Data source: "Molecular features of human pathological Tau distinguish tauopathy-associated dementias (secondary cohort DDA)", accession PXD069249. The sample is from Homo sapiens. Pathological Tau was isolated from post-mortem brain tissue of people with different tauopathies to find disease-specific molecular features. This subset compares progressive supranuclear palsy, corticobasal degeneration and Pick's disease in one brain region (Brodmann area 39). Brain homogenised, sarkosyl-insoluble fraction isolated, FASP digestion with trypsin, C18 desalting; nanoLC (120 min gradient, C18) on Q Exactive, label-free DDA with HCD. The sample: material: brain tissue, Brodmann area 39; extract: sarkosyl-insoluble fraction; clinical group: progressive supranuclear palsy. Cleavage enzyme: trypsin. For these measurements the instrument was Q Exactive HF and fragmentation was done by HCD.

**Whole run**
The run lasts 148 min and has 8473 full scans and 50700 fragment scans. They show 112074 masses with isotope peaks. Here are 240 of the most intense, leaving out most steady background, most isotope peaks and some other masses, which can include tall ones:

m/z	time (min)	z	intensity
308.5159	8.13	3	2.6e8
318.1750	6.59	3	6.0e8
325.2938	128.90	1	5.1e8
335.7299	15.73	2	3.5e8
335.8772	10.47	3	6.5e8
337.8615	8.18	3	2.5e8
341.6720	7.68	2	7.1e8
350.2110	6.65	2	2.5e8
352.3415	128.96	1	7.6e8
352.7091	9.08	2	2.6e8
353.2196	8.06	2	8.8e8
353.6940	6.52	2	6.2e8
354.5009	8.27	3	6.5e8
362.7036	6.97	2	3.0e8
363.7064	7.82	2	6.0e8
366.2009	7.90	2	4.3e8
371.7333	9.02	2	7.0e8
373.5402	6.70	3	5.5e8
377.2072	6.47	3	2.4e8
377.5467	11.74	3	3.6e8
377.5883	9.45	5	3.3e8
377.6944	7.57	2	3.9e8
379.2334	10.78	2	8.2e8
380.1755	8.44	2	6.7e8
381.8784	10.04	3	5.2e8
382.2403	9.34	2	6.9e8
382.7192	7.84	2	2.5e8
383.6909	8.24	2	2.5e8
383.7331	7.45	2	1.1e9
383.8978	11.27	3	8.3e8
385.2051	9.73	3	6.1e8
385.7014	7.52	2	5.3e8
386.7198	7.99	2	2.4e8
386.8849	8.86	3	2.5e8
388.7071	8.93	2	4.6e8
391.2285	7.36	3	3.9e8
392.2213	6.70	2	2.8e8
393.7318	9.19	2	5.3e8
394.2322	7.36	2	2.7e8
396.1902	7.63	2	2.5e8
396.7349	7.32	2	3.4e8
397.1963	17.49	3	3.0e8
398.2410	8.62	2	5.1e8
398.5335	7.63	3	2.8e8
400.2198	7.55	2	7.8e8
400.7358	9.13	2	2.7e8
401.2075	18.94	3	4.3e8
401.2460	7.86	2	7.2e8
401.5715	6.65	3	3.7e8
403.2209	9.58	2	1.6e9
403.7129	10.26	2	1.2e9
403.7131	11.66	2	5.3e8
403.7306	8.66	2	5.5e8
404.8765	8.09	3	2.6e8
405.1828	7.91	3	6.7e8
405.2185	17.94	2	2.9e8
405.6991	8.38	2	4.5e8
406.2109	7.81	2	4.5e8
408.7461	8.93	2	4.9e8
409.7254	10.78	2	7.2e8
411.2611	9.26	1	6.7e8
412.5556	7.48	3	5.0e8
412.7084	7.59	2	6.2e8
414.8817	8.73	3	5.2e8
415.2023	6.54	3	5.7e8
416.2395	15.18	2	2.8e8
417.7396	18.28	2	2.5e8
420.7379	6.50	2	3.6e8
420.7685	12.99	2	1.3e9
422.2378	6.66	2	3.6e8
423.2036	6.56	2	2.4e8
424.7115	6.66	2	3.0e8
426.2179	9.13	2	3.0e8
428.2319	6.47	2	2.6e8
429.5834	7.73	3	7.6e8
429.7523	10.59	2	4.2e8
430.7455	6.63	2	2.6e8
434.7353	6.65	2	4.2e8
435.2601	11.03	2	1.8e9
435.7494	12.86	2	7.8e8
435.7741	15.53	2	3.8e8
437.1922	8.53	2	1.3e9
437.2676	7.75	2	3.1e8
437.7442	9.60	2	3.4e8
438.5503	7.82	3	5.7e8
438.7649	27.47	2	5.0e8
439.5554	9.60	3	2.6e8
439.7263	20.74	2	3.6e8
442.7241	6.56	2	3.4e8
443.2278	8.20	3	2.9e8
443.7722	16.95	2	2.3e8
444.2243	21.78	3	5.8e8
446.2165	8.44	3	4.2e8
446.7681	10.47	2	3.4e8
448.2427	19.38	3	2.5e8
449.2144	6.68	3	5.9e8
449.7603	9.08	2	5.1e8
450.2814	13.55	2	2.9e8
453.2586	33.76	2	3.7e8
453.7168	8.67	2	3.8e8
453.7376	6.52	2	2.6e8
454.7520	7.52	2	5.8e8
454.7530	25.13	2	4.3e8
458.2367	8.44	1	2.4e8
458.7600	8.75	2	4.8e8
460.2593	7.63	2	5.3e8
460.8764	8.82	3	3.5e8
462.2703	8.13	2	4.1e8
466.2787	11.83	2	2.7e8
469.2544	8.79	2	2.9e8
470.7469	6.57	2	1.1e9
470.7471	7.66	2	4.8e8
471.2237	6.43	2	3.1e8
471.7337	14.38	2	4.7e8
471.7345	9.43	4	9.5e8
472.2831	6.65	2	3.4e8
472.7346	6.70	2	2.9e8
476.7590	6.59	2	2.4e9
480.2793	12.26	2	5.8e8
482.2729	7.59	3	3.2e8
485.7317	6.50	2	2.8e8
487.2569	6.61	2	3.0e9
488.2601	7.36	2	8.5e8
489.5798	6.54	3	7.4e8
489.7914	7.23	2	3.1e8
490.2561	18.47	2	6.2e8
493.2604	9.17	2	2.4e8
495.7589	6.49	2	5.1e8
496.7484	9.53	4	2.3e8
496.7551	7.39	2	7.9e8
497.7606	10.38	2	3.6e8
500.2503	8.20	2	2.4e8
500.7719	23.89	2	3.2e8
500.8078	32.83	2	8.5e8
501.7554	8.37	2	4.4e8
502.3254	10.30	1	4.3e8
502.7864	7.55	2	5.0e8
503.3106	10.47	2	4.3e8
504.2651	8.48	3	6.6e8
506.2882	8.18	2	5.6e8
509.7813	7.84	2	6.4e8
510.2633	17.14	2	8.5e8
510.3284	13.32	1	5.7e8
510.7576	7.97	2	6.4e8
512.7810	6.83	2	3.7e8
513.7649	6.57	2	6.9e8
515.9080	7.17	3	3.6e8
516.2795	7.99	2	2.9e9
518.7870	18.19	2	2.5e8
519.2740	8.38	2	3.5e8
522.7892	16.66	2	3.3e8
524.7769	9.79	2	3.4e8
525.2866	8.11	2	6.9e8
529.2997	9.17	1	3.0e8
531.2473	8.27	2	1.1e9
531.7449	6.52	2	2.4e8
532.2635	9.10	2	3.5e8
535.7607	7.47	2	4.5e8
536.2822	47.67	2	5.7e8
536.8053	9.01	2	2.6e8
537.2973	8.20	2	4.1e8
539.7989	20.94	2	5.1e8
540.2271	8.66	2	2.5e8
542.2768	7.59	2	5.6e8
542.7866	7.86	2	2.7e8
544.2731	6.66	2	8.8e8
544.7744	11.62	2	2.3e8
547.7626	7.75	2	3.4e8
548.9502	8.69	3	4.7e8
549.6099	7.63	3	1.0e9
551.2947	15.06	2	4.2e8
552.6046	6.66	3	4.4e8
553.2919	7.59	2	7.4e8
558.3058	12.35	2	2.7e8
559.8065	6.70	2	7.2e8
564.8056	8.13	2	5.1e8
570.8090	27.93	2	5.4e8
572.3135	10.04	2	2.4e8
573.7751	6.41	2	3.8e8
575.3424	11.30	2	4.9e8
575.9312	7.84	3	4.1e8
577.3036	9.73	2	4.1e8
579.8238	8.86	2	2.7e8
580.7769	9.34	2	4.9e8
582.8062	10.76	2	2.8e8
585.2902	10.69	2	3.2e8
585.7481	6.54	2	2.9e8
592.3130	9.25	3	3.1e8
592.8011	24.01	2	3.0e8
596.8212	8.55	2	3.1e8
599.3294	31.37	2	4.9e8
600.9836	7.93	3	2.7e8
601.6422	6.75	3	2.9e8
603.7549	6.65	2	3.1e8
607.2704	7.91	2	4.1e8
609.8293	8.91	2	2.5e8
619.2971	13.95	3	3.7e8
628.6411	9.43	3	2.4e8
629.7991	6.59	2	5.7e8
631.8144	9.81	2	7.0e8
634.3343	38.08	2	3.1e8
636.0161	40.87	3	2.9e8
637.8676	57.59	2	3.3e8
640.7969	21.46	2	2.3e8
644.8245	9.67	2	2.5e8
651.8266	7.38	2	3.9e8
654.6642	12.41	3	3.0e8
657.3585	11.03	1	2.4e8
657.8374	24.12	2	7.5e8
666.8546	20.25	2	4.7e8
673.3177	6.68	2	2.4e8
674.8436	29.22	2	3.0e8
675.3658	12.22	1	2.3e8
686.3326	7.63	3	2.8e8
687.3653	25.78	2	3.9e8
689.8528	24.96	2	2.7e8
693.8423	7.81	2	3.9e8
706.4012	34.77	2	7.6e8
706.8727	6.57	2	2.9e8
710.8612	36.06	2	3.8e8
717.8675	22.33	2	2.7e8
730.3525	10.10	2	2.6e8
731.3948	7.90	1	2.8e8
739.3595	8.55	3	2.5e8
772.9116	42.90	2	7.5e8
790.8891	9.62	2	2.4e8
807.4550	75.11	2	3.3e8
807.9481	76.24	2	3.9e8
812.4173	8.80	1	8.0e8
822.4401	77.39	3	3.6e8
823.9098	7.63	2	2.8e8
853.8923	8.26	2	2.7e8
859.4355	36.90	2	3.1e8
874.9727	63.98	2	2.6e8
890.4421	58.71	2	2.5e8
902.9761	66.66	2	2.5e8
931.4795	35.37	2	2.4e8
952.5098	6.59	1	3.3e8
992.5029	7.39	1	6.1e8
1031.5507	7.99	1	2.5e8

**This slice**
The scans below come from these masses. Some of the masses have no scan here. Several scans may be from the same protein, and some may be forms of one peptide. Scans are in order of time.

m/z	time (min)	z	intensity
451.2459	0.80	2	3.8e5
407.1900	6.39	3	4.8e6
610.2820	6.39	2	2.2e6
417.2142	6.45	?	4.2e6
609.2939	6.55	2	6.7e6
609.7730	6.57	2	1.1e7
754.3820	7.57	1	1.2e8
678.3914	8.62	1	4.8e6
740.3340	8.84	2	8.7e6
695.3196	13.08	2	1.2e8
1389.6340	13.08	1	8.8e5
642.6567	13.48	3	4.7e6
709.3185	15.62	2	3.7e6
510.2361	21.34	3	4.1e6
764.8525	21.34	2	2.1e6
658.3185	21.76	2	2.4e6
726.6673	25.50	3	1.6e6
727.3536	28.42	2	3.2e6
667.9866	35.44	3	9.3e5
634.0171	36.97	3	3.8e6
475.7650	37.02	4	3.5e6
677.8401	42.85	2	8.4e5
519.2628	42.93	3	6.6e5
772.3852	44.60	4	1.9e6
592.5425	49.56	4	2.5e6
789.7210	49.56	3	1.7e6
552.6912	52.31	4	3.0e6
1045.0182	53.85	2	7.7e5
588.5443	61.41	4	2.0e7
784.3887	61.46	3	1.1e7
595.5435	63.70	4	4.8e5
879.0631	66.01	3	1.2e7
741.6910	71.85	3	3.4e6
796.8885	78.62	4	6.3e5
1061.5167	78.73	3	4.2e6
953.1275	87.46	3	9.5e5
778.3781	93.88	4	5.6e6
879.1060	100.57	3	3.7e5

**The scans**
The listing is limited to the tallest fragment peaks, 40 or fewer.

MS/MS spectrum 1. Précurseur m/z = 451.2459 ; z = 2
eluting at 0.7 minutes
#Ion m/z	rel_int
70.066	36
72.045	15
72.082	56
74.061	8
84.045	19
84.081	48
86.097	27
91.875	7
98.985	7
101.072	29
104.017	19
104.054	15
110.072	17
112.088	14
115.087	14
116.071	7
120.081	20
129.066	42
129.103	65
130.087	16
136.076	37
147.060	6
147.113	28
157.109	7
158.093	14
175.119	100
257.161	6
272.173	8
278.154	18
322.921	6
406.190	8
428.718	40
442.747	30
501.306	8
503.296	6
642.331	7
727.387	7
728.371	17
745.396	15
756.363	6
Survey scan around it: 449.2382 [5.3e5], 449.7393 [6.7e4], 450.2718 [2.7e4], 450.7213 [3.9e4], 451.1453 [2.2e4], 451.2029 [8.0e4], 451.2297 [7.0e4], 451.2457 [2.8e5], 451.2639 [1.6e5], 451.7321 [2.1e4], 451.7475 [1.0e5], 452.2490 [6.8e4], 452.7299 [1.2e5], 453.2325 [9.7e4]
Proposed peptides: {"RDEKTPR": "75%"}
Marked peaks: 175.119: y1 | 84.081: Imm-K-NH3 | 70.066: Imm-P | 84.045: Imm-E-H2O | 728.371: y6-NH3 | 745.396: y6 | 158.093: y1-NH3 | 112.088: Imm-R-NH3 | 501.306: y4 | 272.173: y2 | 74.061: Imm-T | 727.387: b6 | 157.109: y1-H2O

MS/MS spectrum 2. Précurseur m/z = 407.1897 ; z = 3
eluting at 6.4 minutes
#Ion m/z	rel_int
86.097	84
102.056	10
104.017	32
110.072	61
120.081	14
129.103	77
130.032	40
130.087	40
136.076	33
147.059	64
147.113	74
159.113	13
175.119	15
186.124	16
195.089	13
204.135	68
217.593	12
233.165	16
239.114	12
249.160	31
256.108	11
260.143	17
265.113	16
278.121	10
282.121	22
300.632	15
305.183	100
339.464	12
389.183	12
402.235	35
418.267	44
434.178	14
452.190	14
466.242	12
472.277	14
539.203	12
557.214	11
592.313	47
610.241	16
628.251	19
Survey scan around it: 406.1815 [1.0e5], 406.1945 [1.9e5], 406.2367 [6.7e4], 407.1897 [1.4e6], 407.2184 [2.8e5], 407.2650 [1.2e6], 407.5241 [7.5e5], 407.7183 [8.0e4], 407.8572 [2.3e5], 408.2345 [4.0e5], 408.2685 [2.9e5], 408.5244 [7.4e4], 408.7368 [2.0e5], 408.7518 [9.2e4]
Proposed peptides: {"SGHC(+71.04)TAC(+71.04)LTGK": "99%"}
Marked peaks: 305.183: y3 | 86.097: Imm-L/I | 129.103: y1-H2O | 147.113: y1 | 204.135: y2 | 110.072: Imm-H | 592.313: y5 | 418.267: y4 | 130.087: y1-NH3 | 282.121: b3 | 628.251: b6 | 186.124: y2-H2O | 610.241: b6-H2O | 195.089: internal-GH | 389.183: internal-C(+71.04)LT | 539.203: b5-H2O | 557.214: b5

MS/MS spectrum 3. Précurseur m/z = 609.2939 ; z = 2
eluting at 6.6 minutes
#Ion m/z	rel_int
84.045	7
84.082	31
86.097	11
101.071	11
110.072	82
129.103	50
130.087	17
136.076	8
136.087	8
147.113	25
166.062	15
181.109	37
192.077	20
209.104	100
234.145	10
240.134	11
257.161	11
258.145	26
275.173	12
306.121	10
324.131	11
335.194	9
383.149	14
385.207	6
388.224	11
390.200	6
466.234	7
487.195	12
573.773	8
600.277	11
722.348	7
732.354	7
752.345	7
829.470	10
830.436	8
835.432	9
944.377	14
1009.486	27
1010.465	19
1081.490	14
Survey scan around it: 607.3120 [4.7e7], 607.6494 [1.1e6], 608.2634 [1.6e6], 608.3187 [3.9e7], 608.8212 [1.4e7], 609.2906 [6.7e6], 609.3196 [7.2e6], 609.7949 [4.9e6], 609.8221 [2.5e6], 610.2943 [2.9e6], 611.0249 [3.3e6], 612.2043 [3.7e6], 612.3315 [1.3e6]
Proposed peptides: {"AHC(+71.04)IQQMTSK": "99%"}
Marked peaks: 209.104: b2 | 110.072: Imm-H | 129.103: y1-H2O | 181.109: a2 | 84.082: Imm-K-NH3 | 1009.486: y8 | 147.113: y1 | 130.087: y1-NH3 | 383.149: b3 | 101.071: Imm-Q | 600.277: prec-H2O++ | 86.097: Imm-L/I | 234.145: y2 | 835.432: y7 | 335.194: y3 | 573.773: y9++ | 84.045: Imm-Q-NH3 | 722.348: y6 | 466.234: y4 | 752.345: b6
Probably mixed in: HADYLNDDQK/2 at m/z 609.77, with 275.173: y2 | 324.131: b3 | 390.200: y3 | 487.195: b4 | 732.354: y6 | 944.377: b8

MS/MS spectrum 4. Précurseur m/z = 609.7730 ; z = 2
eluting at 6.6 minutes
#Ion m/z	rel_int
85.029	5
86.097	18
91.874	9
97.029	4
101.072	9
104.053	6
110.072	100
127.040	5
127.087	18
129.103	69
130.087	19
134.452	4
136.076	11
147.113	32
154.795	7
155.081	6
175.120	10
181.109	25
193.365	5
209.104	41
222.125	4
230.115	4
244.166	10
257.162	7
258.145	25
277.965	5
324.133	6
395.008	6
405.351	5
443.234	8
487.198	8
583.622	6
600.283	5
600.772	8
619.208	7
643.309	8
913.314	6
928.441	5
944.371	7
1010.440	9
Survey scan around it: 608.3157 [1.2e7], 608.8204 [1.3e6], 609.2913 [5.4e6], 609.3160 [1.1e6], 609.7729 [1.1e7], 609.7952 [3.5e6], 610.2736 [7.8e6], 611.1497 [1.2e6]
Proposed peptides: {"HADYLNDDQK": "99%"}
Marked peaks: 110.072: Imm-H | 129.103: y1-H2O | 209.104: b2 | 147.113: y1 | 181.109: a2 | 258.145: y2-NH3 | 130.087: y1-NH3 | 86.097: Imm-L/I | 136.076: Imm-Y | 101.072: Imm-Q | 1010.440: y8 | 487.198: b4 | 600.772: prec-H2O++ | 944.371: b8 | 257.162: y2-H2O | 324.133: b3 | 600.283: b5

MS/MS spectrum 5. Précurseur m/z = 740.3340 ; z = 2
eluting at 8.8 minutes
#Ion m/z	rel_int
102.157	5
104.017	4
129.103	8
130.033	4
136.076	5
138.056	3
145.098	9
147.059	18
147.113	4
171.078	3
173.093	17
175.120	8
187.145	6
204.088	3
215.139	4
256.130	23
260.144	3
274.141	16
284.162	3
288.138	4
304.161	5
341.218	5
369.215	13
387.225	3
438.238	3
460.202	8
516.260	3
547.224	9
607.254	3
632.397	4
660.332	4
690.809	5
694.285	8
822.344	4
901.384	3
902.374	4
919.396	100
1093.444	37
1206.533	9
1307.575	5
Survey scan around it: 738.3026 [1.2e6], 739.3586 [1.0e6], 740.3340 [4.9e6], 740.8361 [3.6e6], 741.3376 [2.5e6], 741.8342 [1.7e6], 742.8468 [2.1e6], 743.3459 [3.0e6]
Proposed peptides: {"TATLC(+71.04)PQSC(+71.04)EER": "99%"}
Marked peaks: 919.396: y7 | 1093.444: y8 | 256.130: b3-H2O | 173.093: b2 | 274.141: b3 | 369.215: b4-H2O | 145.098: a2 | 1206.533: y9 | 547.224: y8++ | 460.202: y7++ | 694.285: y5 | 175.120: y1 | 187.145: internal-TL-CO | 1307.575: y10 | 304.161: y2 | 288.138: internal-LC(+71.04) | 822.344: y6 | 215.139: internal-TL | 902.374: y7-NH3 | 607.254: y4 | 260.144: internal-LC(+71.04)-CO | 387.225: b4 | 901.384: y7-H2O

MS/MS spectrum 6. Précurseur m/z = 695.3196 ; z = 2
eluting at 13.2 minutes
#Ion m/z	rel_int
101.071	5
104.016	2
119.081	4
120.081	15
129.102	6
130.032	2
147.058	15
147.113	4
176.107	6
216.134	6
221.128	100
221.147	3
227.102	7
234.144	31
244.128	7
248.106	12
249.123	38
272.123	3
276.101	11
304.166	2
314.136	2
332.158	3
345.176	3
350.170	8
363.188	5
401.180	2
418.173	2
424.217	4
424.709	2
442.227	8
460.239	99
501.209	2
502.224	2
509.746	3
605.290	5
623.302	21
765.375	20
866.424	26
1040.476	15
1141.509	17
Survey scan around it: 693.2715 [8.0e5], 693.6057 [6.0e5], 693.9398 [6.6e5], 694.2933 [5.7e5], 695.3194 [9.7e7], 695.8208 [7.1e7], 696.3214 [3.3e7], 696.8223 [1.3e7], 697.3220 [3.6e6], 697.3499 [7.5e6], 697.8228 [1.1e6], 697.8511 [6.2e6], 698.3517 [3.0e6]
Proposed peptides: {"TFTC(+71.04)TAAYPESK": "99%"}
Marked peaks: 221.128: a2 | 460.239: y4 | 249.123: b2 | 234.144: y2 | 866.424: y8 | 623.302: y5 | 765.375: y7 | 1141.509: y10 | 120.081: Imm-F | 1040.476: y9 | 248.106: internal-TC(+71.04)-CO | 276.101: internal-TC(+71.04) | 442.227: y4-H2O | 350.170: b3 | 227.102: internal-PE | 244.128: internal-TAA | 216.134: y2-H2O | 129.102: y1-H2O | 605.290: y5-H2O | 363.188: y3 | 147.113: y1 | 332.158: b3-H2O | 345.176: y3-H2O | 418.173: internal-C(+71.04)TAA | 424.709: y8-H2O++ | 314.136: internal-PES

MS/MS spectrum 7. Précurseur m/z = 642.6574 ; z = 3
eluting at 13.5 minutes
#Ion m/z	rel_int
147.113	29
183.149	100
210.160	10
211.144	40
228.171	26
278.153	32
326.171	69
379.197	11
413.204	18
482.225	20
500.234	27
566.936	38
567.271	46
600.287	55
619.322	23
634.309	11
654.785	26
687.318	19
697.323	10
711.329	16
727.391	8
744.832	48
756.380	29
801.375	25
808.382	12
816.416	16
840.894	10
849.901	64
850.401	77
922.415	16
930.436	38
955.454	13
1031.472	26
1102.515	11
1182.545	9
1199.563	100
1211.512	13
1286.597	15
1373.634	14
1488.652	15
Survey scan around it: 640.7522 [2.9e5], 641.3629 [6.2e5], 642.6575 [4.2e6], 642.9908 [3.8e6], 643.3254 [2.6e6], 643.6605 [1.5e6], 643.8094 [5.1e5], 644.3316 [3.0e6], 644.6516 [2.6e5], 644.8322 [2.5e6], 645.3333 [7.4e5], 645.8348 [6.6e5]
Proposed peptides: {"KVPLDSSPATC(+71.04)HNNIMK": "99%"}
Marked peaks: 1199.563: y10 | 850.401: y15++ isotope | 326.171: internal-PLD | 849.901: y15++ | 600.287: y10++ | 744.832: y13++ | 567.271: y15+++ isotope | 211.144: b2-NH3 | 566.936: y15+++ | 930.436: y7 | 278.153: y2 | 756.380: y6 | 147.113: y1 | 500.234: internal-PLDSS | 228.171: b2 | 1031.472: y8 | 801.375: y14++ | 619.322: y5 | 687.318: y12++ | 413.204: internal-PLDS | 1286.597: y11 | 1488.652: y13 | 1373.634: y12 | 1102.515: y9 | 840.894: y15-H2O++ | 210.160: b2-H2O | 1182.545: y10-NH3 | 727.391: b7

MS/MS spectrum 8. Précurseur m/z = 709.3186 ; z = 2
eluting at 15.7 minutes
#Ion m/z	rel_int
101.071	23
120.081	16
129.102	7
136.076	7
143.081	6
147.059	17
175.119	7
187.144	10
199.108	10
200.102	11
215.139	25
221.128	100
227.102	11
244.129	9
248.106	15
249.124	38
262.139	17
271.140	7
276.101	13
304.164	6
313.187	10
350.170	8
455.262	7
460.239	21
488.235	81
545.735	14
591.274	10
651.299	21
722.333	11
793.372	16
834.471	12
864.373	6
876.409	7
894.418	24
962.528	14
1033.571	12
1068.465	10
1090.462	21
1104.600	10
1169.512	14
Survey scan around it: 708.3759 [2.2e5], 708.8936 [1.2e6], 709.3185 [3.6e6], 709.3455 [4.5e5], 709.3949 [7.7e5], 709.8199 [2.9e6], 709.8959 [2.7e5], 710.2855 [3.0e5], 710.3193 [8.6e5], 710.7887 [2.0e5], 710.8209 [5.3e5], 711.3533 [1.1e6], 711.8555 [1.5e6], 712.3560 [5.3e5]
Relative to scan 6, this peptide measures about 28.00 Da heavier. Shared peaks include scan 6's b2 and b3. Moved by the same mass: that scan's y2 to 262.139, y4 to 488.235, y5 to 651.299, y7 to 793.372, y8 to 894.418.
Proposed peptides: {"TFTC(+71.04)TAAYPES(+27.99)K": "90%"}
Marked peaks: 221.128: a2 | 488.235: y4 | 249.124: b2 | 894.418: y8 | 651.299: y5 | 262.139: y2 | 793.372: y7 | 120.081: Imm-F | 248.106: internal-TC(+71.04)-CO | 1169.512: y10 | 276.101: internal-TC(+71.04) | 722.333: y6 | 227.102: internal-PE | 1068.465: y9 | 199.108: internal-PE-CO | 244.129: y2-H2O | 350.170: b3 | 876.409: y8-H2O | 129.102: y1-H2O | 136.076: Imm-Y | 143.081: internal-AA

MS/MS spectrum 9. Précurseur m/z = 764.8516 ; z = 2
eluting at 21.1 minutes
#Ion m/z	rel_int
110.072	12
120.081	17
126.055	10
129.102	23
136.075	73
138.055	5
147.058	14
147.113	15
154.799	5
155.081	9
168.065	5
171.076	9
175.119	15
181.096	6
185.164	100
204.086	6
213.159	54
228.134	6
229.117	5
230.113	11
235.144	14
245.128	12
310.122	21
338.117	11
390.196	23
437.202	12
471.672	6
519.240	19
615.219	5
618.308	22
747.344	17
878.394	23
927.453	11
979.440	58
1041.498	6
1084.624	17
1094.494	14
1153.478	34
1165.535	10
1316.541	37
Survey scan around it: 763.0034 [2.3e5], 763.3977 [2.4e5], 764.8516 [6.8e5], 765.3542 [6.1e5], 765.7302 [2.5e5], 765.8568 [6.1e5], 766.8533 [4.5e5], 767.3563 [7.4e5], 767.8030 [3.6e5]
Proposed peptides: {"IVYC(+71.04)TMEVEGGEK": "99%"}
Marked peaks: 185.164: a2 | 136.075: Imm-Y | 979.440: y9 | 213.159: b2 | 1316.541: y11 | 1153.478: y10 | 129.102: y1-H2O | 878.394: y8 | 390.196: y4 | 618.308: y6 | 310.122: internal-YC(+71.04)-CO | 519.240: y5 | 747.344: y7 | 147.113: y1 | 338.117: internal-YC(+71.04) | 229.117: internal-EV

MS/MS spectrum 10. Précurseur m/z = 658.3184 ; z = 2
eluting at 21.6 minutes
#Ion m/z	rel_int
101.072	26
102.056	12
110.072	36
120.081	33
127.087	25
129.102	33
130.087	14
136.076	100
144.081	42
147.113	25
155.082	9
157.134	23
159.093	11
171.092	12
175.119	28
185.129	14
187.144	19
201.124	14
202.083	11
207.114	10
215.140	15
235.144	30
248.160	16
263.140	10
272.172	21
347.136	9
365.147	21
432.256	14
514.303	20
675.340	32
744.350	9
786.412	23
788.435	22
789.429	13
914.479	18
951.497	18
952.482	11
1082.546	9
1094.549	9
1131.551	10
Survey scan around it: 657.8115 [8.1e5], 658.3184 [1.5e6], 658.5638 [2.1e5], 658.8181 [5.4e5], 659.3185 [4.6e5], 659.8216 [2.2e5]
Proposed peptides: {"NSYYIGADGSLR": "99%"}
Marked peaks: 136.076: Imm-Y | 675.340: y7 | 175.119: y1 | 788.435: y8 | 365.147: b3 | 951.497: y9 | 432.256: y4 | 202.083: b2 | 347.136: b3-H2O

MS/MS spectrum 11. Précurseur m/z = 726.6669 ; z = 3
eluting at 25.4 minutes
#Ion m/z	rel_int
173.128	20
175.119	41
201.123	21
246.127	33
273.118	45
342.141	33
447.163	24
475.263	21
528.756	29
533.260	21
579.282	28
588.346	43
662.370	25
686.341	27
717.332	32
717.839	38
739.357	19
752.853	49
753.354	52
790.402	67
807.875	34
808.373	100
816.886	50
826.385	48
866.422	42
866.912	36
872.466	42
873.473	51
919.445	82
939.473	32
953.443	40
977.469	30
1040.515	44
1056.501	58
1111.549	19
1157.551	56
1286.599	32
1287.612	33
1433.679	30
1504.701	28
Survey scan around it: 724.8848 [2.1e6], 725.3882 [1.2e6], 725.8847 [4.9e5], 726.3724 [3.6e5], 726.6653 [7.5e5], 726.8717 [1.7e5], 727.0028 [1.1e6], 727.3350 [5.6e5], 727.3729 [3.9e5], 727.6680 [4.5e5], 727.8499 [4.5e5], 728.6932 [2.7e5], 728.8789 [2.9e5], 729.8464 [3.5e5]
Proposed peptides: {"SGQC(+71.04)VQAFETHESDINSVR": "99%"}
Marked peaks: 808.373: y14-NH3++ | 919.445: y8 | 790.402: y7 | 1056.501: y9 | 1157.551: y10 | 753.354: y13++ isotope | 816.886: y14++ | 752.853: y13++ | 273.118: b3 | 588.346: y5 | 866.422: y15++ | 175.119: y1 | 953.443: y16++ | 717.839: y12++ isotope | 807.875: y14-H2O++ | 1287.612: y11 isotope | 717.332: y12++ | 1286.599: y11 | 1433.679: y12 | 528.756: y9++ | 579.282: y10++ | 1504.701: y13 | 686.341: y6-NH3 | 447.163: b4 | 475.263: y4

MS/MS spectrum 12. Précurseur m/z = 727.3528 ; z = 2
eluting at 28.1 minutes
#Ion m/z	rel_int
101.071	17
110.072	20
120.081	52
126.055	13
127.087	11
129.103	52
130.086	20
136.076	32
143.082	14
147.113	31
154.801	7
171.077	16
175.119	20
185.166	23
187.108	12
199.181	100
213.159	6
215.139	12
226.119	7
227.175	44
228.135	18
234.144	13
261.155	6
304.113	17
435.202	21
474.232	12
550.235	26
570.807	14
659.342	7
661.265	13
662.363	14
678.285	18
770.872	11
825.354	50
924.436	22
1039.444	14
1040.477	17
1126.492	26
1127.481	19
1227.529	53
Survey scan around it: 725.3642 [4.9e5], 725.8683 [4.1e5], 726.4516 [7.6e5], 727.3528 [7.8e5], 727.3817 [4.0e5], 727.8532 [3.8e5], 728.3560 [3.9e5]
Proposed peptides: {"ILTSDVFQDC(+71.04)NK": "99%"}
Marked peaks: 199.181: a2 | 1227.529: y10 | 120.081: Imm-F | 129.103: y1-H2O | 825.354: y6 | 227.175: b2 | 147.113: y1 | 1126.492: y9 | 435.202: y3 | 130.086: y1-NH3 | 678.285: y5 | 101.071: Imm-Q | 304.113: internal-TSD | 1039.444: y8 | 661.265: y5-NH3 | 215.139: internal-LT | 261.155: y2

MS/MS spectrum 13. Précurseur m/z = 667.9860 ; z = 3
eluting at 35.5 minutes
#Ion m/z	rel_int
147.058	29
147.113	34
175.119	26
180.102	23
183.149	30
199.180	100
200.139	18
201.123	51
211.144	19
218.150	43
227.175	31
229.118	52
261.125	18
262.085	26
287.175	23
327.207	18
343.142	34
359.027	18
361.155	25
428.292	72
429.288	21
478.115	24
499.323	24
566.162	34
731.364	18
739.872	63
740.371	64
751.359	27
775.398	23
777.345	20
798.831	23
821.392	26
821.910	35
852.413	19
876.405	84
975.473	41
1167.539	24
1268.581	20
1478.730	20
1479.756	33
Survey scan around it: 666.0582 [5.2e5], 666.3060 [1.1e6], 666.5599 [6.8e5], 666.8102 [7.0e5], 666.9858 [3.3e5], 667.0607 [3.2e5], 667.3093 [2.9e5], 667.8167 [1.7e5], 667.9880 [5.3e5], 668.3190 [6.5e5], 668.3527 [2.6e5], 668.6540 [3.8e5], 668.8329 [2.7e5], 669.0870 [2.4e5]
Proposed peptides: {"C(+71.04)SVYPLTFDKNENMAAK": "99%"}
Marked peaks: 740.371: y13++ isotope | 739.872: y13++ | 201.123: y2-NH3 | 218.150: y2 | 343.142: b3-H2O | 147.113: y1 | 147.058: a1 | 262.085: b2 | 821.392: y14++ | 361.155: b3 | 1167.539: y10 | 777.345: y7 | 1268.581: y11 | 1478.730: y13 | 200.139: y2-H2O | 731.364: y13-NH3++

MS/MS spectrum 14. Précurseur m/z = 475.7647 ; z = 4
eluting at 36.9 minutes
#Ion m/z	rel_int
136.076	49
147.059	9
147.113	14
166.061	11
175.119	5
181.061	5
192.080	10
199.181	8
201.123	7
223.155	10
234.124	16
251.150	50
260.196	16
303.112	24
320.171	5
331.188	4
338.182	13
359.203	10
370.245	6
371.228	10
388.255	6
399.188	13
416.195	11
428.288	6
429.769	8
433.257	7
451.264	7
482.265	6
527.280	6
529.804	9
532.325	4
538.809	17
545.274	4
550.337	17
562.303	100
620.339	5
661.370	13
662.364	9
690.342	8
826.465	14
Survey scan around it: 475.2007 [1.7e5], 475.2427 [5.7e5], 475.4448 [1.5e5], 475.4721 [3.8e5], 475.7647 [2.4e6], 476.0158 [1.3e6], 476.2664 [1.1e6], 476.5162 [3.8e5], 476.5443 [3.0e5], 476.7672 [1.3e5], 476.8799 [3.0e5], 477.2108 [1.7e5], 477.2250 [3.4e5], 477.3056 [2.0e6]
Proposed peptides: {"LHSLVKPSVDYVC(+71.04)QLK": "99%"}
Marked peaks: 562.303: y4 | 251.150: b2 | 136.076: Imm-Y | 303.112: internal-C(+71.04)Q | 538.809: b10++ | 550.337: b5 | 260.196: y2 | 147.113: y1 | 661.370: y5 | 338.182: b3 | 399.188: internal-PSVD | 416.195: internal-C(+71.04)QL | 371.228: y3-NH3 | 223.155: a2 | 529.804: b10-H2O++ | 433.257: b4-H2O | 201.123: internal-SL | 451.264: b4 | 388.255: y3 | 370.245: y3-H2O | 428.288: internal-SLVK | 620.339: b11++ | 320.171: b3-H2O | 532.325: b5-H2O | 331.188: y5++ | 545.274: y4-NH3

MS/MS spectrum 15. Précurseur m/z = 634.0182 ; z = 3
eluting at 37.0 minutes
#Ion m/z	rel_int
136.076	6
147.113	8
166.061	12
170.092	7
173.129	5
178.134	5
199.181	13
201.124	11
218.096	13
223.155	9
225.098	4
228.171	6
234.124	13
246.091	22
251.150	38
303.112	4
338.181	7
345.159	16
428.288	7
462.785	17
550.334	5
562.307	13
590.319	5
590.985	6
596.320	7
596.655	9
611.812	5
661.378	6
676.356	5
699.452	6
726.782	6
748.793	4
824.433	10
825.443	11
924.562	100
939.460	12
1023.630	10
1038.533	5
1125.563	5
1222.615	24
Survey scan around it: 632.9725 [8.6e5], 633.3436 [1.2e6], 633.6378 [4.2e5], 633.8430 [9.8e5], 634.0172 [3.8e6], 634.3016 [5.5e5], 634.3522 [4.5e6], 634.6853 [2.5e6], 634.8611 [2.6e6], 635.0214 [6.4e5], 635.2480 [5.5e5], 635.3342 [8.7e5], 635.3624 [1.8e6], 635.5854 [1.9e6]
The same neutral mass as scan 14, in a different charge state and at about the same time. The peaks in common include that scan's b2, b3, b5, y1, y4 and y5.
Proposed peptides: {"LHSLVKPSVDYVC(+71.04)QLK": "99%"}
Marked peaks: 251.150: b2 | 1222.615: y10 | 562.307: y4 | 939.460: y7 | 825.443: y14++ | 824.433: y6 | 223.155: a2 | 596.655: y15+++ isotope | 147.113: y1 | 428.288: internal-SLVK | 596.320: y15+++ | 338.181: b3 | 136.076: Imm-Y | 661.378: y5 | 1038.533: y8 | 550.334: b5 | 1125.563: y9 | 611.812: y10++
Probably mixed in: NMVPQQALVIR/2 at m/z 634.86, with 246.091: b2 | 345.159: b3 | 699.452: y6 | 924.562: y8 | 1023.630: y9

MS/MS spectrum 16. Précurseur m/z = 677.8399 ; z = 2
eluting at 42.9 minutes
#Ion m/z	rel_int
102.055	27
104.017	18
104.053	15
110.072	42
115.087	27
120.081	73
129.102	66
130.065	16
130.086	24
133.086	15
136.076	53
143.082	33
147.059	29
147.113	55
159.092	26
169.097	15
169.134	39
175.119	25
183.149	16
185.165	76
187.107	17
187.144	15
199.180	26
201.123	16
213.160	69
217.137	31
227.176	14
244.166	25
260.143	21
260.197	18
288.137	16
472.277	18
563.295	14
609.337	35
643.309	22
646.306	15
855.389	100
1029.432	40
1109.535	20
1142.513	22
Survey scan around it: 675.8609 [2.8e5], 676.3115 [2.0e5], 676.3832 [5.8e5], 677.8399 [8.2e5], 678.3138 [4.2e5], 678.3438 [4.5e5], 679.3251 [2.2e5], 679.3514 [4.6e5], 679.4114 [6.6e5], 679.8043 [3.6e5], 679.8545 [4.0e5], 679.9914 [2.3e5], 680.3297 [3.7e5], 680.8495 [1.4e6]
Proposed peptides: {"LVIC(+71.04)PDEGFYK": "99%"}
Marked peaks: 855.389: y7 | 185.165: a2 | 120.081: Imm-F | 213.160: b2 | 129.102: y1-H2O | 147.113: y1 | 136.076: Imm-Y | 1029.432: y8 | 102.055: Imm-E | 130.086: y1-NH3 | 643.309: y5 | 1142.513: y9 | 260.143: internal-IC(+71.04)-CO | 288.137: internal-IC(+71.04)

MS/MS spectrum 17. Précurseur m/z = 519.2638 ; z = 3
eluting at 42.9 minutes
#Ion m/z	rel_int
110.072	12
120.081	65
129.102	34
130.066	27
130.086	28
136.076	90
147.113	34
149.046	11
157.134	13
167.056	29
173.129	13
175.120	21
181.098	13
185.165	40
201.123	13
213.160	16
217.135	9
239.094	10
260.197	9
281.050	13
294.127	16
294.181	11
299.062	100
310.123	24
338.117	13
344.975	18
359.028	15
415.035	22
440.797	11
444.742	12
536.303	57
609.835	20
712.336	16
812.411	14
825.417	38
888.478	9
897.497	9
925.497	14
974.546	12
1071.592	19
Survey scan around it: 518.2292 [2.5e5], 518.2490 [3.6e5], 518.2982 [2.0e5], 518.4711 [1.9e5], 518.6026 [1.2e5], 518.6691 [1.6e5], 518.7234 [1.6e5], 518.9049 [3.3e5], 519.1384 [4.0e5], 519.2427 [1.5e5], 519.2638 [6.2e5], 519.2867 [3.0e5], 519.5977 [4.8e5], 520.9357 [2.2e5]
Proposed peptides: {"YC(+71.04)FPFGRPEGALK": "90%"}
Marked peaks: 136.076: Imm-Y | 120.081: Imm-F | 536.303: y10++ | 147.113: y1 | 129.102: y1-H2O | 130.086: y1-NH3 | 310.123: a2 | 609.835: y11++ | 1071.592: y10 | 338.117: b2 | 974.546: y9 | 260.197: y2

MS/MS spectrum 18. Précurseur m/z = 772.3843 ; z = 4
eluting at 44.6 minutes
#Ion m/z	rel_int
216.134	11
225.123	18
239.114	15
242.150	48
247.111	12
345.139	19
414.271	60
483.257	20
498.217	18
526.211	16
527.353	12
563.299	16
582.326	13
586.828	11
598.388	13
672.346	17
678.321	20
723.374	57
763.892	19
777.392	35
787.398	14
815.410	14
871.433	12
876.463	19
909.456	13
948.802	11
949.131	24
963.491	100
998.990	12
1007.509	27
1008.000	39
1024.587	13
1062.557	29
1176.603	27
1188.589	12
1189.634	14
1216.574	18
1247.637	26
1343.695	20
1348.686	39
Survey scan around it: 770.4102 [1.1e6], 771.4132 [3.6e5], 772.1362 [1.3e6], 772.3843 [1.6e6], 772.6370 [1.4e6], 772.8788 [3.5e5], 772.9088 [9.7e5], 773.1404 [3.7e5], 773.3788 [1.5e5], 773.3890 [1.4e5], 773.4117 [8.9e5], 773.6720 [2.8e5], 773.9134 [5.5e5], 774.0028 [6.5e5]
Proposed peptides: {"LQTDQAEASKPTWGTQGDFSTTHALPAVK picked at isotope +1": "50%", "LQTDQAEASKPTWGTQ(+0.98)GDFSTTHALPAVK": "25%", "LQTDQ(+0.98)AEASKPTWGTQGDFSTTHALPAVK": "10%"}
Marked peaks (first sequence): 414.271: y4 | 242.150: b2 | 1062.557: y20-H2O++ | 1007.509: y19++ | 949.131: y27+++ isotope | 1343.695: y13 | 345.139: internal-QTD | 225.123: b2-NH3 | 672.346: y13++ | 815.410: y16++ | 1024.587: y10 | 598.388: y6 | 527.353: y5 | 998.990: y19-NH3++ | 948.802: y27+++

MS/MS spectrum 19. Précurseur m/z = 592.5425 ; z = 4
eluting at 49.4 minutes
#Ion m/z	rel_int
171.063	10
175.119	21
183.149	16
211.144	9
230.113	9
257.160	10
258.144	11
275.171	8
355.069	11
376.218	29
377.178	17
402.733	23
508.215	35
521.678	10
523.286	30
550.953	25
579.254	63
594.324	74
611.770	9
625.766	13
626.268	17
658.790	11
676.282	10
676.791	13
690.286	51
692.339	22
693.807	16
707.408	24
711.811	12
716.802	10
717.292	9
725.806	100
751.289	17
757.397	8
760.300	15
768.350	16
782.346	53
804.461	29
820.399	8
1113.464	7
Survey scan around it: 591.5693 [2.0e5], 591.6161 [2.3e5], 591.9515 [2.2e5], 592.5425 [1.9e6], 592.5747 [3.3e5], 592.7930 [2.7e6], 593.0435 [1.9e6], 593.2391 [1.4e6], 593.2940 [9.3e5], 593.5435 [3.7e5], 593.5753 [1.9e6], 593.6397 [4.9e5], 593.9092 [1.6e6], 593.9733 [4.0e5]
Proposed peptides: {"KGDTFSC(+71.04)M(+15.99)VGHEALPLAFTQK": "99%"}
Marked peaks: 725.806: b13++ | 594.324: y5 | 782.346: b14++ | 690.286: b12++ | 523.286: y4 | 376.218: y3 | 804.461: y7 | 707.408: y6 | 402.733: y7++ | 626.268: b11++ isotope | 377.178: internal-FTQ | 183.149: internal-LP-CO | 625.766: b11++ | 258.144: y2-NH3 | 257.160: y2-H2O | 716.802: b13-H2O++ | 717.292: b13-NH3++ | 211.144: internal-LP | 230.113: internal-TQ | 275.171: y2 | 1113.464: b10

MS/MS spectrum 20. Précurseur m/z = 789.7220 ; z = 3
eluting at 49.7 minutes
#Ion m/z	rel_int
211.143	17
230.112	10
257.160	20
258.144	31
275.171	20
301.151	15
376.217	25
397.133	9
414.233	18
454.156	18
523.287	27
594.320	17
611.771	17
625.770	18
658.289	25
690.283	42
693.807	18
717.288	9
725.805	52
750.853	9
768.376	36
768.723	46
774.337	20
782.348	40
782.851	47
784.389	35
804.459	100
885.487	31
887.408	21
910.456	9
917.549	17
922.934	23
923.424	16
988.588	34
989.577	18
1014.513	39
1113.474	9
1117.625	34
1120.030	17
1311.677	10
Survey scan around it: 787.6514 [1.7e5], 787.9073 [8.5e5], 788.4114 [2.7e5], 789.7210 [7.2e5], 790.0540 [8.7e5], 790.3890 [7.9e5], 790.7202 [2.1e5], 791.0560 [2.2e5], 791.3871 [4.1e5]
The same neutral mass as scan 19, at another charge and at about the same time. The peaks in common include that scan's b12++, b13++, b14++, y2, y3, y4, y5 and y7.
Proposed peptides: {"KGDTFSC(+71.04)M(+15.99)VGHEALPLAFTQK": "99%"}
Marked peaks: 804.459: y7 | 725.805: b13++ | 782.851: b14++ isotope | 690.283: b12++ | 782.348: b14++ | 988.588: y9 | 1117.625: y10 | 258.144: y2-NH3 | 523.287: y4 | 376.217: y3 | 922.934: b17++ | 887.408: b16++ | 257.160: y2-H2O | 275.171: y2 | 625.770: b11++ | 594.320: y5 | 1120.030: y20++ | 211.143: internal-LP | 917.549: y8 | 301.151: b3 | 230.112: internal-TQ | 717.288: b13-NH3++ | 1113.474: b10

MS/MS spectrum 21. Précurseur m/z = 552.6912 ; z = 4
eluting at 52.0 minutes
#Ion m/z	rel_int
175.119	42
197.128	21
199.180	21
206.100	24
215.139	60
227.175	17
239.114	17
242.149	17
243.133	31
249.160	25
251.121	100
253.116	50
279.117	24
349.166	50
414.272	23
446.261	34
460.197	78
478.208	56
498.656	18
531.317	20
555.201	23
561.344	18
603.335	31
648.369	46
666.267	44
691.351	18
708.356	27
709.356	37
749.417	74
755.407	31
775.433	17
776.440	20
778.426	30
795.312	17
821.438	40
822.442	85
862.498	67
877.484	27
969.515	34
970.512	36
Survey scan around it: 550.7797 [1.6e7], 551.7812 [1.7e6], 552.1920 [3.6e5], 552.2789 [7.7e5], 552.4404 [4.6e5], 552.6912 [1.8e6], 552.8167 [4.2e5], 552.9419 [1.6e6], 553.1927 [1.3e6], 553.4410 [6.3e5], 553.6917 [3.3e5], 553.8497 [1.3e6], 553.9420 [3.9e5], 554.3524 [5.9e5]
Proposed peptides: no confident match

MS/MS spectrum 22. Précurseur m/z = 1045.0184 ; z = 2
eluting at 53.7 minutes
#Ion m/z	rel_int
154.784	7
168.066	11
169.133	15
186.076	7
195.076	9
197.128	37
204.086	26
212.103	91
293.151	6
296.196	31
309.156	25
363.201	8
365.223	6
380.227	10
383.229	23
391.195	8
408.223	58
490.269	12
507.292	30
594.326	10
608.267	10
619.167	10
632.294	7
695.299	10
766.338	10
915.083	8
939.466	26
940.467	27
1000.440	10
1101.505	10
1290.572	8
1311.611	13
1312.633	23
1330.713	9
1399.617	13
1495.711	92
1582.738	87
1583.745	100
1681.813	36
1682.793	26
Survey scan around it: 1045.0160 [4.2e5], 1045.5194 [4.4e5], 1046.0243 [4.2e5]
Proposed peptides: {"PNPVVSPSPLTSFASSC(+71.04)AEK": "99%"}
Marked peaks: 1583.745: y15 isotope | 1495.711: y14 | 212.103: b2 | 1582.738: y15 | 408.223: b4 | 197.128: internal-PV | 1681.813: y16 | 296.196: internal-PVV | 507.292: b5 | 939.466: y18++ | 309.156: b3 | 383.229: internal-PVVS | 169.133: internal-PV-CO | 1311.611: y12 | 490.269: b5-NH3 | 608.267: y5 | 594.326: b6 | 695.299: y6 | 380.227: a4 | 1000.440: y9 | 766.338: y7 | 195.076: b2-NH3 | 391.195: b4-NH3

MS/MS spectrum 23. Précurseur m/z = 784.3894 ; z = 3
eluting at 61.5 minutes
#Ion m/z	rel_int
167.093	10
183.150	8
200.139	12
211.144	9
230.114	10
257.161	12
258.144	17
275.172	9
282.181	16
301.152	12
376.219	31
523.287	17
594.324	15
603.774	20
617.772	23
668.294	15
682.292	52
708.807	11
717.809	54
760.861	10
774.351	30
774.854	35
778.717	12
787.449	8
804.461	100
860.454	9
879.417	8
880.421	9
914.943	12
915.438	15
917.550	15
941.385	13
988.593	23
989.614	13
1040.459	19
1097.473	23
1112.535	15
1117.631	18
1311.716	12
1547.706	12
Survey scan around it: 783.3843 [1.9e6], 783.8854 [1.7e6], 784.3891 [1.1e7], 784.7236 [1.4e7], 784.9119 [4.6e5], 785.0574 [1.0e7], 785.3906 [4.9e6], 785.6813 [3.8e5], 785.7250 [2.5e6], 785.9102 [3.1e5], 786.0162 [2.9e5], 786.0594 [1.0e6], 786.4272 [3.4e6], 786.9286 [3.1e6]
Relative to scan 19, the neutral mass is about 15.99 Da lighter. Shared peaks include that scan's y2, y3, y4, y5 and y7. Moved by the same mass, divided by the ion's charge: that scan's b10 to 1097.473, b11++ to 617.772, b12++ to 682.292, b13++ to 717.809, b14++ to 774.351.
Proposed peptides: {"KGDTFSC(+71.04)MVGHEALPLAFTQK": "99%"}
Marked peaks: 804.461: y7 | 717.809: b13++ | 682.292: b12++ | 774.854: b14++ isotope | 376.219: y3 | 774.351: b14++ | 988.593: y9 | 1097.473: b10 | 617.772: b11++ | 1040.459: b9 | 1117.631: y10 | 258.144: y2-NH3 | 523.287: y4 | 282.181: internal-ALP | 915.438: b17++ isotope | 594.324: y5 | 917.550: y8 | 941.385: b8 | 778.717: prec-NH3+++ | 914.943: b17++ | 1547.706: b14 | 257.161: y2-H2O | 301.152: b3 | 1311.716: y12 | 708.807: b13-H2O++ | 230.114: internal-TQ | 275.172: y2 | 211.144: internal-LP | 183.150: internal-LP-CO | 879.417: b16++ | 787.449: y7-NH3

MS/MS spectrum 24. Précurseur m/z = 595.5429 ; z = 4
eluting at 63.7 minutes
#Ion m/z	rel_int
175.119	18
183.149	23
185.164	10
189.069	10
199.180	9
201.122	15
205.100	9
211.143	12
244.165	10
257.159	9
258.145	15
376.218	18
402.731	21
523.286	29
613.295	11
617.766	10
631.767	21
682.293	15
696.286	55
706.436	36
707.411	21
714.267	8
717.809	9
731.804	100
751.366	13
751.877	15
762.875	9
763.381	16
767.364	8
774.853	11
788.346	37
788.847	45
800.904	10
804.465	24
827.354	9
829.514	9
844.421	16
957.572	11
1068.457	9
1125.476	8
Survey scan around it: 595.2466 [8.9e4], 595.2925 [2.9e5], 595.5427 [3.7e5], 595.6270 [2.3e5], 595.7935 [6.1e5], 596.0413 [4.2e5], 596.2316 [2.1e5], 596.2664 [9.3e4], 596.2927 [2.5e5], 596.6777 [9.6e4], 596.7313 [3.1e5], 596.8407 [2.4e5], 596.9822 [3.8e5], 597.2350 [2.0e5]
Proposed peptides: {"KGDTFS(+27.99)C(+71.04)MVGHEALPLAFTQK": "25%", "KGDT(+27.99)FSC(+71.04)MVGHEALPLAFTQK": "10%"}
Marked peaks (first sequence): 731.804: b13++ | 696.286: b12++ | 788.847: b14++ isotope | 788.346: b14++ | 523.286: y4 | 804.465: y7 | 183.149: internal-LP-CO | 707.411: y6 | 402.731: y7++ | 631.767: b11++ | 376.218: y3 | 258.145: y2-NH3 | 211.143: internal-LP | 1068.457: b9 | 257.159: y2-H2O | 1125.476: b10

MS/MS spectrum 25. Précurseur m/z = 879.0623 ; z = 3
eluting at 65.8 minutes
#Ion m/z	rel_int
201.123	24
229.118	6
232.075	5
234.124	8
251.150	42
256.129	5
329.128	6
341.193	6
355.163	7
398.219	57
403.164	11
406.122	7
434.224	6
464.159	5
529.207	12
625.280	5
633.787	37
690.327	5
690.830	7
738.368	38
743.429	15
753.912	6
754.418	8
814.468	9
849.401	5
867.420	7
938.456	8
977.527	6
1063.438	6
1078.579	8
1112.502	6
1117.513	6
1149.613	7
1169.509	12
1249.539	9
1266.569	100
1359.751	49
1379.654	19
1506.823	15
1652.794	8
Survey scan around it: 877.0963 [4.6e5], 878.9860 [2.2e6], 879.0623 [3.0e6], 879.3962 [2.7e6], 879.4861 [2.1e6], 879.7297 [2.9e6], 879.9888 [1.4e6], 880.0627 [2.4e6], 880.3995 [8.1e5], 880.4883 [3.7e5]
Proposed peptides: {"DLC(+71.04)GC(+71.04)YSVSSVLPGC(+71.04)AEPWNHGK": "99%"}
Marked peaks: 1266.569: y11 | 738.368: y6 | 633.787: y11++ | 201.123: a2 | 1379.654: y12 | 529.207: internal-PGC(+71.04)AE | 1169.509: y10 | 403.164: b3 | 1249.539: y11-NH3 | 938.456: y8 | 1652.794: y15 | 867.420: y7 | 690.830: y12++ isotope | 406.122: internal-C(+71.04)GC(+71.04) | 341.193: y3 | 229.118: b2 | 329.128: internal-PGC(+71.04) | 1112.502: y9 | 690.327: y12++ | 232.075: internal-C(+71.04)G | 625.280: y11-NH3++ | 849.401: y7-H2O
Probably mixed in: IHFPLATYAPVISAEK/2 at m/z 878.98, with 251.150: b2 | 398.219: b3 | 434.224: y4 | 743.429: y7 | 814.468: y8 | 977.527: y9 | 1078.579: y10 | 1149.613: y11 | 1359.751: y13 | 1506.823: y14

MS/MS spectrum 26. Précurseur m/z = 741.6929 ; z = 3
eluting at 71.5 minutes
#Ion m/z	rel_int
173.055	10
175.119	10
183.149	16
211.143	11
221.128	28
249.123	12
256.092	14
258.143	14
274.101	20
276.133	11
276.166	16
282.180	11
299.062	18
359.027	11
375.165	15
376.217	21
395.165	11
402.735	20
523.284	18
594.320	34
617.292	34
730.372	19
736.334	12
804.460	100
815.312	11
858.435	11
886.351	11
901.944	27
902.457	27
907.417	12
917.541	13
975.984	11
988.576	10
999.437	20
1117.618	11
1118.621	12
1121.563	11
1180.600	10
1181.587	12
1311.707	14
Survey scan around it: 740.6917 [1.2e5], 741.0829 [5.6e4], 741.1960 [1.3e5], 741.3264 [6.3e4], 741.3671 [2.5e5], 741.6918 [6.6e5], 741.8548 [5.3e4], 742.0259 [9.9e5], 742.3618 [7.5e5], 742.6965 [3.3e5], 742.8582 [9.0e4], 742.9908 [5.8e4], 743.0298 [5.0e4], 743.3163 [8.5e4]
Against scan 23, the neutral mass is about 128.09 Da lighter. Shared peaks include scan 23's y3, y4, y5, y7, y8, y9, y10 and y12.
Proposed peptides: {"GDTFSC(+71.04)MVGHEALPLAFTQK": "99%"}
Marked peaks: 804.460: y7 | 594.320: y5 | 221.128: internal-TF-CO | 901.944: y16++ | 376.217: y3 | 274.101: b3 | 402.735: y7++ | 523.284: y4 | 183.149: internal-LP-CO | 258.143: y2-NH3 | 1311.707: y12 | 256.092: b3-H2O | 917.541: y8 | 249.123: internal-TF | 1118.621: y10 isotope | 858.435: y15++ | 395.165: internal-GHEA | 211.143: internal-LP | 1117.618: y10 | 282.180: internal-ALP | 173.055: b2 | 988.576: y9

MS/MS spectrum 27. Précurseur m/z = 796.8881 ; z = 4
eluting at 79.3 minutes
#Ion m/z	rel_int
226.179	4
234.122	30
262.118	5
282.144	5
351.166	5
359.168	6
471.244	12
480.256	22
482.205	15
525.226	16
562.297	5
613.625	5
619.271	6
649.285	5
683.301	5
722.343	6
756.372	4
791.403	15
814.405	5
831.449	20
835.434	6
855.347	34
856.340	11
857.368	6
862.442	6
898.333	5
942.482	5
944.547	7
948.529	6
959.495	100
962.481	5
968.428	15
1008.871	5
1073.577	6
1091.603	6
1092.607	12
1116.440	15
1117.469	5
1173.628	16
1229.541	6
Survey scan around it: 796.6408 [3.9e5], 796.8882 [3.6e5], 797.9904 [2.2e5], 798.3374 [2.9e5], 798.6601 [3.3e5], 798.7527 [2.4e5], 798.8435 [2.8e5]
Proposed peptides: {"NFPPSQDASGDLYTTSSQLTLPATQC(+71.04)LAGK picked at isotope +2": "85%"}
Marked peaks: 959.495: y9 | 234.122: a2 | 480.256: y9++ | 1173.628: y11 | 525.226: internal-PPSQD | 1116.440: b11 | 791.403: y7 | 471.244: y9-H2O++ | 1229.541: b12 | 359.168: b3 | 862.442: y8 | 857.368: b8 | 942.482: y9-NH3 | 562.297: y5 | 262.118: b2 | 282.144: internal-PPS

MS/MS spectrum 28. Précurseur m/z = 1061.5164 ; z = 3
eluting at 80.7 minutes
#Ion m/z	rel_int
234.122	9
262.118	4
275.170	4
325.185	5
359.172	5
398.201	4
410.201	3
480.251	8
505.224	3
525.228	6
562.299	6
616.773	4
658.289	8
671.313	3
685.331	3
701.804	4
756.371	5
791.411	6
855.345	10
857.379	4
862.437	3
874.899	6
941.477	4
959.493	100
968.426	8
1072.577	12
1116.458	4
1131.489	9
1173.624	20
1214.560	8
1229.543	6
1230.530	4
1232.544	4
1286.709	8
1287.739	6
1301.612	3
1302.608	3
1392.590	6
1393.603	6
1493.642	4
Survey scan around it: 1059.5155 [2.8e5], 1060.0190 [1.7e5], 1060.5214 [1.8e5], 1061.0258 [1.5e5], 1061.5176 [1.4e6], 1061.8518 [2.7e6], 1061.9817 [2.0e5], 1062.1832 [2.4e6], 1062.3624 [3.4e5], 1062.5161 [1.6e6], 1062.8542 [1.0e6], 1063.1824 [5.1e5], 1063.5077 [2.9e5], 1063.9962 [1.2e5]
Proposed peptides: {"NFPPSQDASGDLYTTSSQLTLPATQC(+71.04)LAGK": "99%"}
Marked peaks: 959.493: y9 | 1173.624: y11 | 1072.577: y10 | 234.122: a2 | 480.251: y9++ | 1286.709: y12 | 791.411: y7 | 562.299: y5 | 1393.603: b13 isotope | 525.228: internal-PPSQD | 1229.543: b12 | 1392.590: b13 | 359.172: b3 | 262.118: b2 | 1116.458: b11 | 398.201: internal-PATQ | 275.170: y3 | 857.379: b8 | 1493.642: b14 | 941.477: y9-H2O | 410.201: internal-PPSQ | 685.331: internal-PATQC(+71.04)L | 671.313: b6 | 862.437: y8

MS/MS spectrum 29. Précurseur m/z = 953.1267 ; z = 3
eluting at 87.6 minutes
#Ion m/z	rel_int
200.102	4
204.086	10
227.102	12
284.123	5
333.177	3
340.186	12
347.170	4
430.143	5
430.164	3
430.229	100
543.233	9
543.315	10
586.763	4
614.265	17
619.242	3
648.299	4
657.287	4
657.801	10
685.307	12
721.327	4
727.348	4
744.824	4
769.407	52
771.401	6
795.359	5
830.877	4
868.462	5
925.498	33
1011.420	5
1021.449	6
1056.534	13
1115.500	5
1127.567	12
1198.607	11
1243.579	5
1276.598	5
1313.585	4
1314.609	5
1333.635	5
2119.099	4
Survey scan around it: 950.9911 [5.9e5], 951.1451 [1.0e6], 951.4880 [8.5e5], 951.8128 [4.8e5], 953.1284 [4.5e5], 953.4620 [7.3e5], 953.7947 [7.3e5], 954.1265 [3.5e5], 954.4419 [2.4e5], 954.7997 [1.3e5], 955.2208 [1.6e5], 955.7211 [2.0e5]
Proposed peptides: {"TPHC(+71.04)FLTDQGAAQFAAAMGVPEIPGEK": "90%"}
Marked peaks: 430.229: y4 | 769.407: y7 | 925.498: y9 | 1056.534: y10 | 1127.567: y11 | 340.186: internal-PEI | 227.102: internal-PE | 1198.607: y12 | 543.315: y5 | 868.462: y8 | 284.123: internal-PGE | 347.170: internal-AQF | 1313.585: b12 | 648.299: b12-H2O++ | 657.287: b5 | 200.102: internal-AQ | 721.327: b13++ | 333.177: y3

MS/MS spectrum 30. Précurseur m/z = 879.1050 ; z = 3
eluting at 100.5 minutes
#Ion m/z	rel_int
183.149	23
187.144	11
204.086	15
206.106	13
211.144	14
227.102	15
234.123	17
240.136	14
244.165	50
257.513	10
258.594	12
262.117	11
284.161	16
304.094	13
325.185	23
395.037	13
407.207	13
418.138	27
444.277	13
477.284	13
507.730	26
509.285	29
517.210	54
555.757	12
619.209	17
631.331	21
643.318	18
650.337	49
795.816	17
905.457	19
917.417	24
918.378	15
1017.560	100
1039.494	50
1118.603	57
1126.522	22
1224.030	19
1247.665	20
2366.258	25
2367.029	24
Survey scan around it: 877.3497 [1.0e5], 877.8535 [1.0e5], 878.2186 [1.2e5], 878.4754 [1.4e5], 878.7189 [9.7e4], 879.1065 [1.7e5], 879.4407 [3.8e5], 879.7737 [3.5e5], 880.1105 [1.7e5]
Proposed peptides: {"C(+71.04)ENVATLDPINFETPEAYISLPK": "90%"}
Marked peaks: 1017.560: y9 | 1118.603: y10 | 517.210: b4 | 244.165: y2 | 509.285: y9++ | 418.138: b3 | 917.417: b8 | 183.149: internal-PI-CO | 325.185: internal-PIN | 1247.665: y11 | 234.123: internal-NF-CO | 227.102: internal-PE | 211.144: internal-PI | 444.277: y4 | 304.094: b2 | 262.117: internal-NF

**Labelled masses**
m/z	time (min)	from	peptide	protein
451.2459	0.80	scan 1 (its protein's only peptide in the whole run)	RDEKTPR (uncertain)	CRAMP1, if the peptide is right (rests on one peptide)
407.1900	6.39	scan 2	SGHC(+71.04)TAC(+71.04)LTGK	PPAT
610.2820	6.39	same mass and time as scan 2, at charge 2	SGHC(+71.04)TAC(+71.04)LTGK	PPAT
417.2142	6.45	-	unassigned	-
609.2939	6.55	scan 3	AHC(+71.04)IQQMTSK	SEPTIN5
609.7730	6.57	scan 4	HADYLNDDQK	MYO5A
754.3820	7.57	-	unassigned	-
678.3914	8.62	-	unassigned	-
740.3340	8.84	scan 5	TATLC(+71.04)PQSC(+71.04)EER	VWF
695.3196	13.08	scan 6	TFTC(+71.04)TAAYPESK	IGHA1
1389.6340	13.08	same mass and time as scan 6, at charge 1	TFTC(+71.04)TAAYPESK	IGHA1
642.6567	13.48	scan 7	KVPLDSSPATC(+71.04)HNNIMK	VWF
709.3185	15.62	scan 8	TFTC(+71.04)TAAYPES(+27.99)K	IGHA1
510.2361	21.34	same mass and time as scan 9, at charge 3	IVYC(+71.04)TMEVEGGEK	CADPS
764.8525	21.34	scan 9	IVYC(+71.04)TMEVEGGEK	CADPS
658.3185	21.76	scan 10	NSYYIGADGSLR	TENM4
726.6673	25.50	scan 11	SGQC(+71.04)VQAFETHESDINSVR	GNB5
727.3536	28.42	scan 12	ILTSDVFQDC(+71.04)NK	VWF
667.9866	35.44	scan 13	C(+71.04)SVYPLTFDKNENMAAK	GNB5
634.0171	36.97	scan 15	LHSLVKPSVDYVC(+71.04)QLK	LANCL1
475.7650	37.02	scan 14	LHSLVKPSVDYVC(+71.04)QLK	LANCL1
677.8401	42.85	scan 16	LVIC(+71.04)PDEGFYK	UBE2M
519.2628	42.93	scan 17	YC(+71.04)FPFGRPEGALK	CADPS (or a close relative)
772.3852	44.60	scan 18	LQTDQAEASKPTWGTQGDFSTTHALPAVK picked at isotope +1 (modification uncertain)	CADPS
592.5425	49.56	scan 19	KGDTFSC(+71.04)M(+15.99)VGHEALPLAFTQK	IGHA1
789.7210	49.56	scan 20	KGDTFSC(+71.04)M(+15.99)VGHEALPLAFTQK	IGHA1
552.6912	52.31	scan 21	unassigned	-
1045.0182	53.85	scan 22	PNPVVSPSPLTSFASSC(+71.04)AEK	TENM4
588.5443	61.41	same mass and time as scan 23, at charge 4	KGDTFSC(+71.04)MVGHEALPLAFTQK	IGHA1
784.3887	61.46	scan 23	KGDTFSC(+71.04)MVGHEALPLAFTQK	IGHA1
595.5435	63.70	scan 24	KGDTFS(+27.99)C(+71.04)MVGHEALPLAFTQK (only a guess)	IGHA1, if the peptide is right
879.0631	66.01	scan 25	DLC(+71.04)GC(+71.04)YSVSSVLPGC(+71.04)AEPWNHGK	IGHA1
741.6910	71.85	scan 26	GDTFSC(+71.04)MVGHEALPLAFTQK	IGHA1
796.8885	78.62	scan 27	NFPPSQDASGDLYTTSSQLTLPATQC(+71.04)LAGK picked at isotope +2	IGHA1
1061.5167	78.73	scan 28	NFPPSQDASGDLYTTSSQLTLPATQC(+71.04)LAGK	IGHA1
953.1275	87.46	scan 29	TPHC(+71.04)FLTDQGAAQFAAAMGVPEIPGEK	ASRGL1
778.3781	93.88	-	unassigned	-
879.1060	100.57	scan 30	C(+71.04)ENVATLDPINFETPEAYISLPK	NRXN3

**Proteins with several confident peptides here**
- Scans 5, 7 and 12: 3 peptides of von Willebrand factor (VWF, P04275). These scans cover residues 1036-1052, 1062-1073 and 1122-1133 of its 2813 residues.
- Scans 6, 8, 19, 20, 23, 25, 26, 27 and 28: 5 peptides of Immunoglobulin heavy constant alpha 1 (IGHA1, P01876). These scans cover residues 52-81, 178-212 and 307-327 of its 398 residues. Scan 24 may belong here too.
- Scans 9, 17 and 18: 3 peptides of Calcium-dependent secretion activator 1 (CADPS, Q9ULU8). These scans cover residues 418-459 and 799-811 of its 1353 residues. 1 of the peptides could also come from a close relative.
- Scans 10 and 22: 2 peptides of Teneurin-4 (TENM4, Q6N022). These scans cover residues 1019-1038 and 1758-1769 of its 2769 residues.
- Scans 11 and 13: 2 peptides of Guanine nucleotide-binding protein subunit beta-5 (GNB5, O14775). These scans cover residues 171-187 and 270-288 of its 395 residues.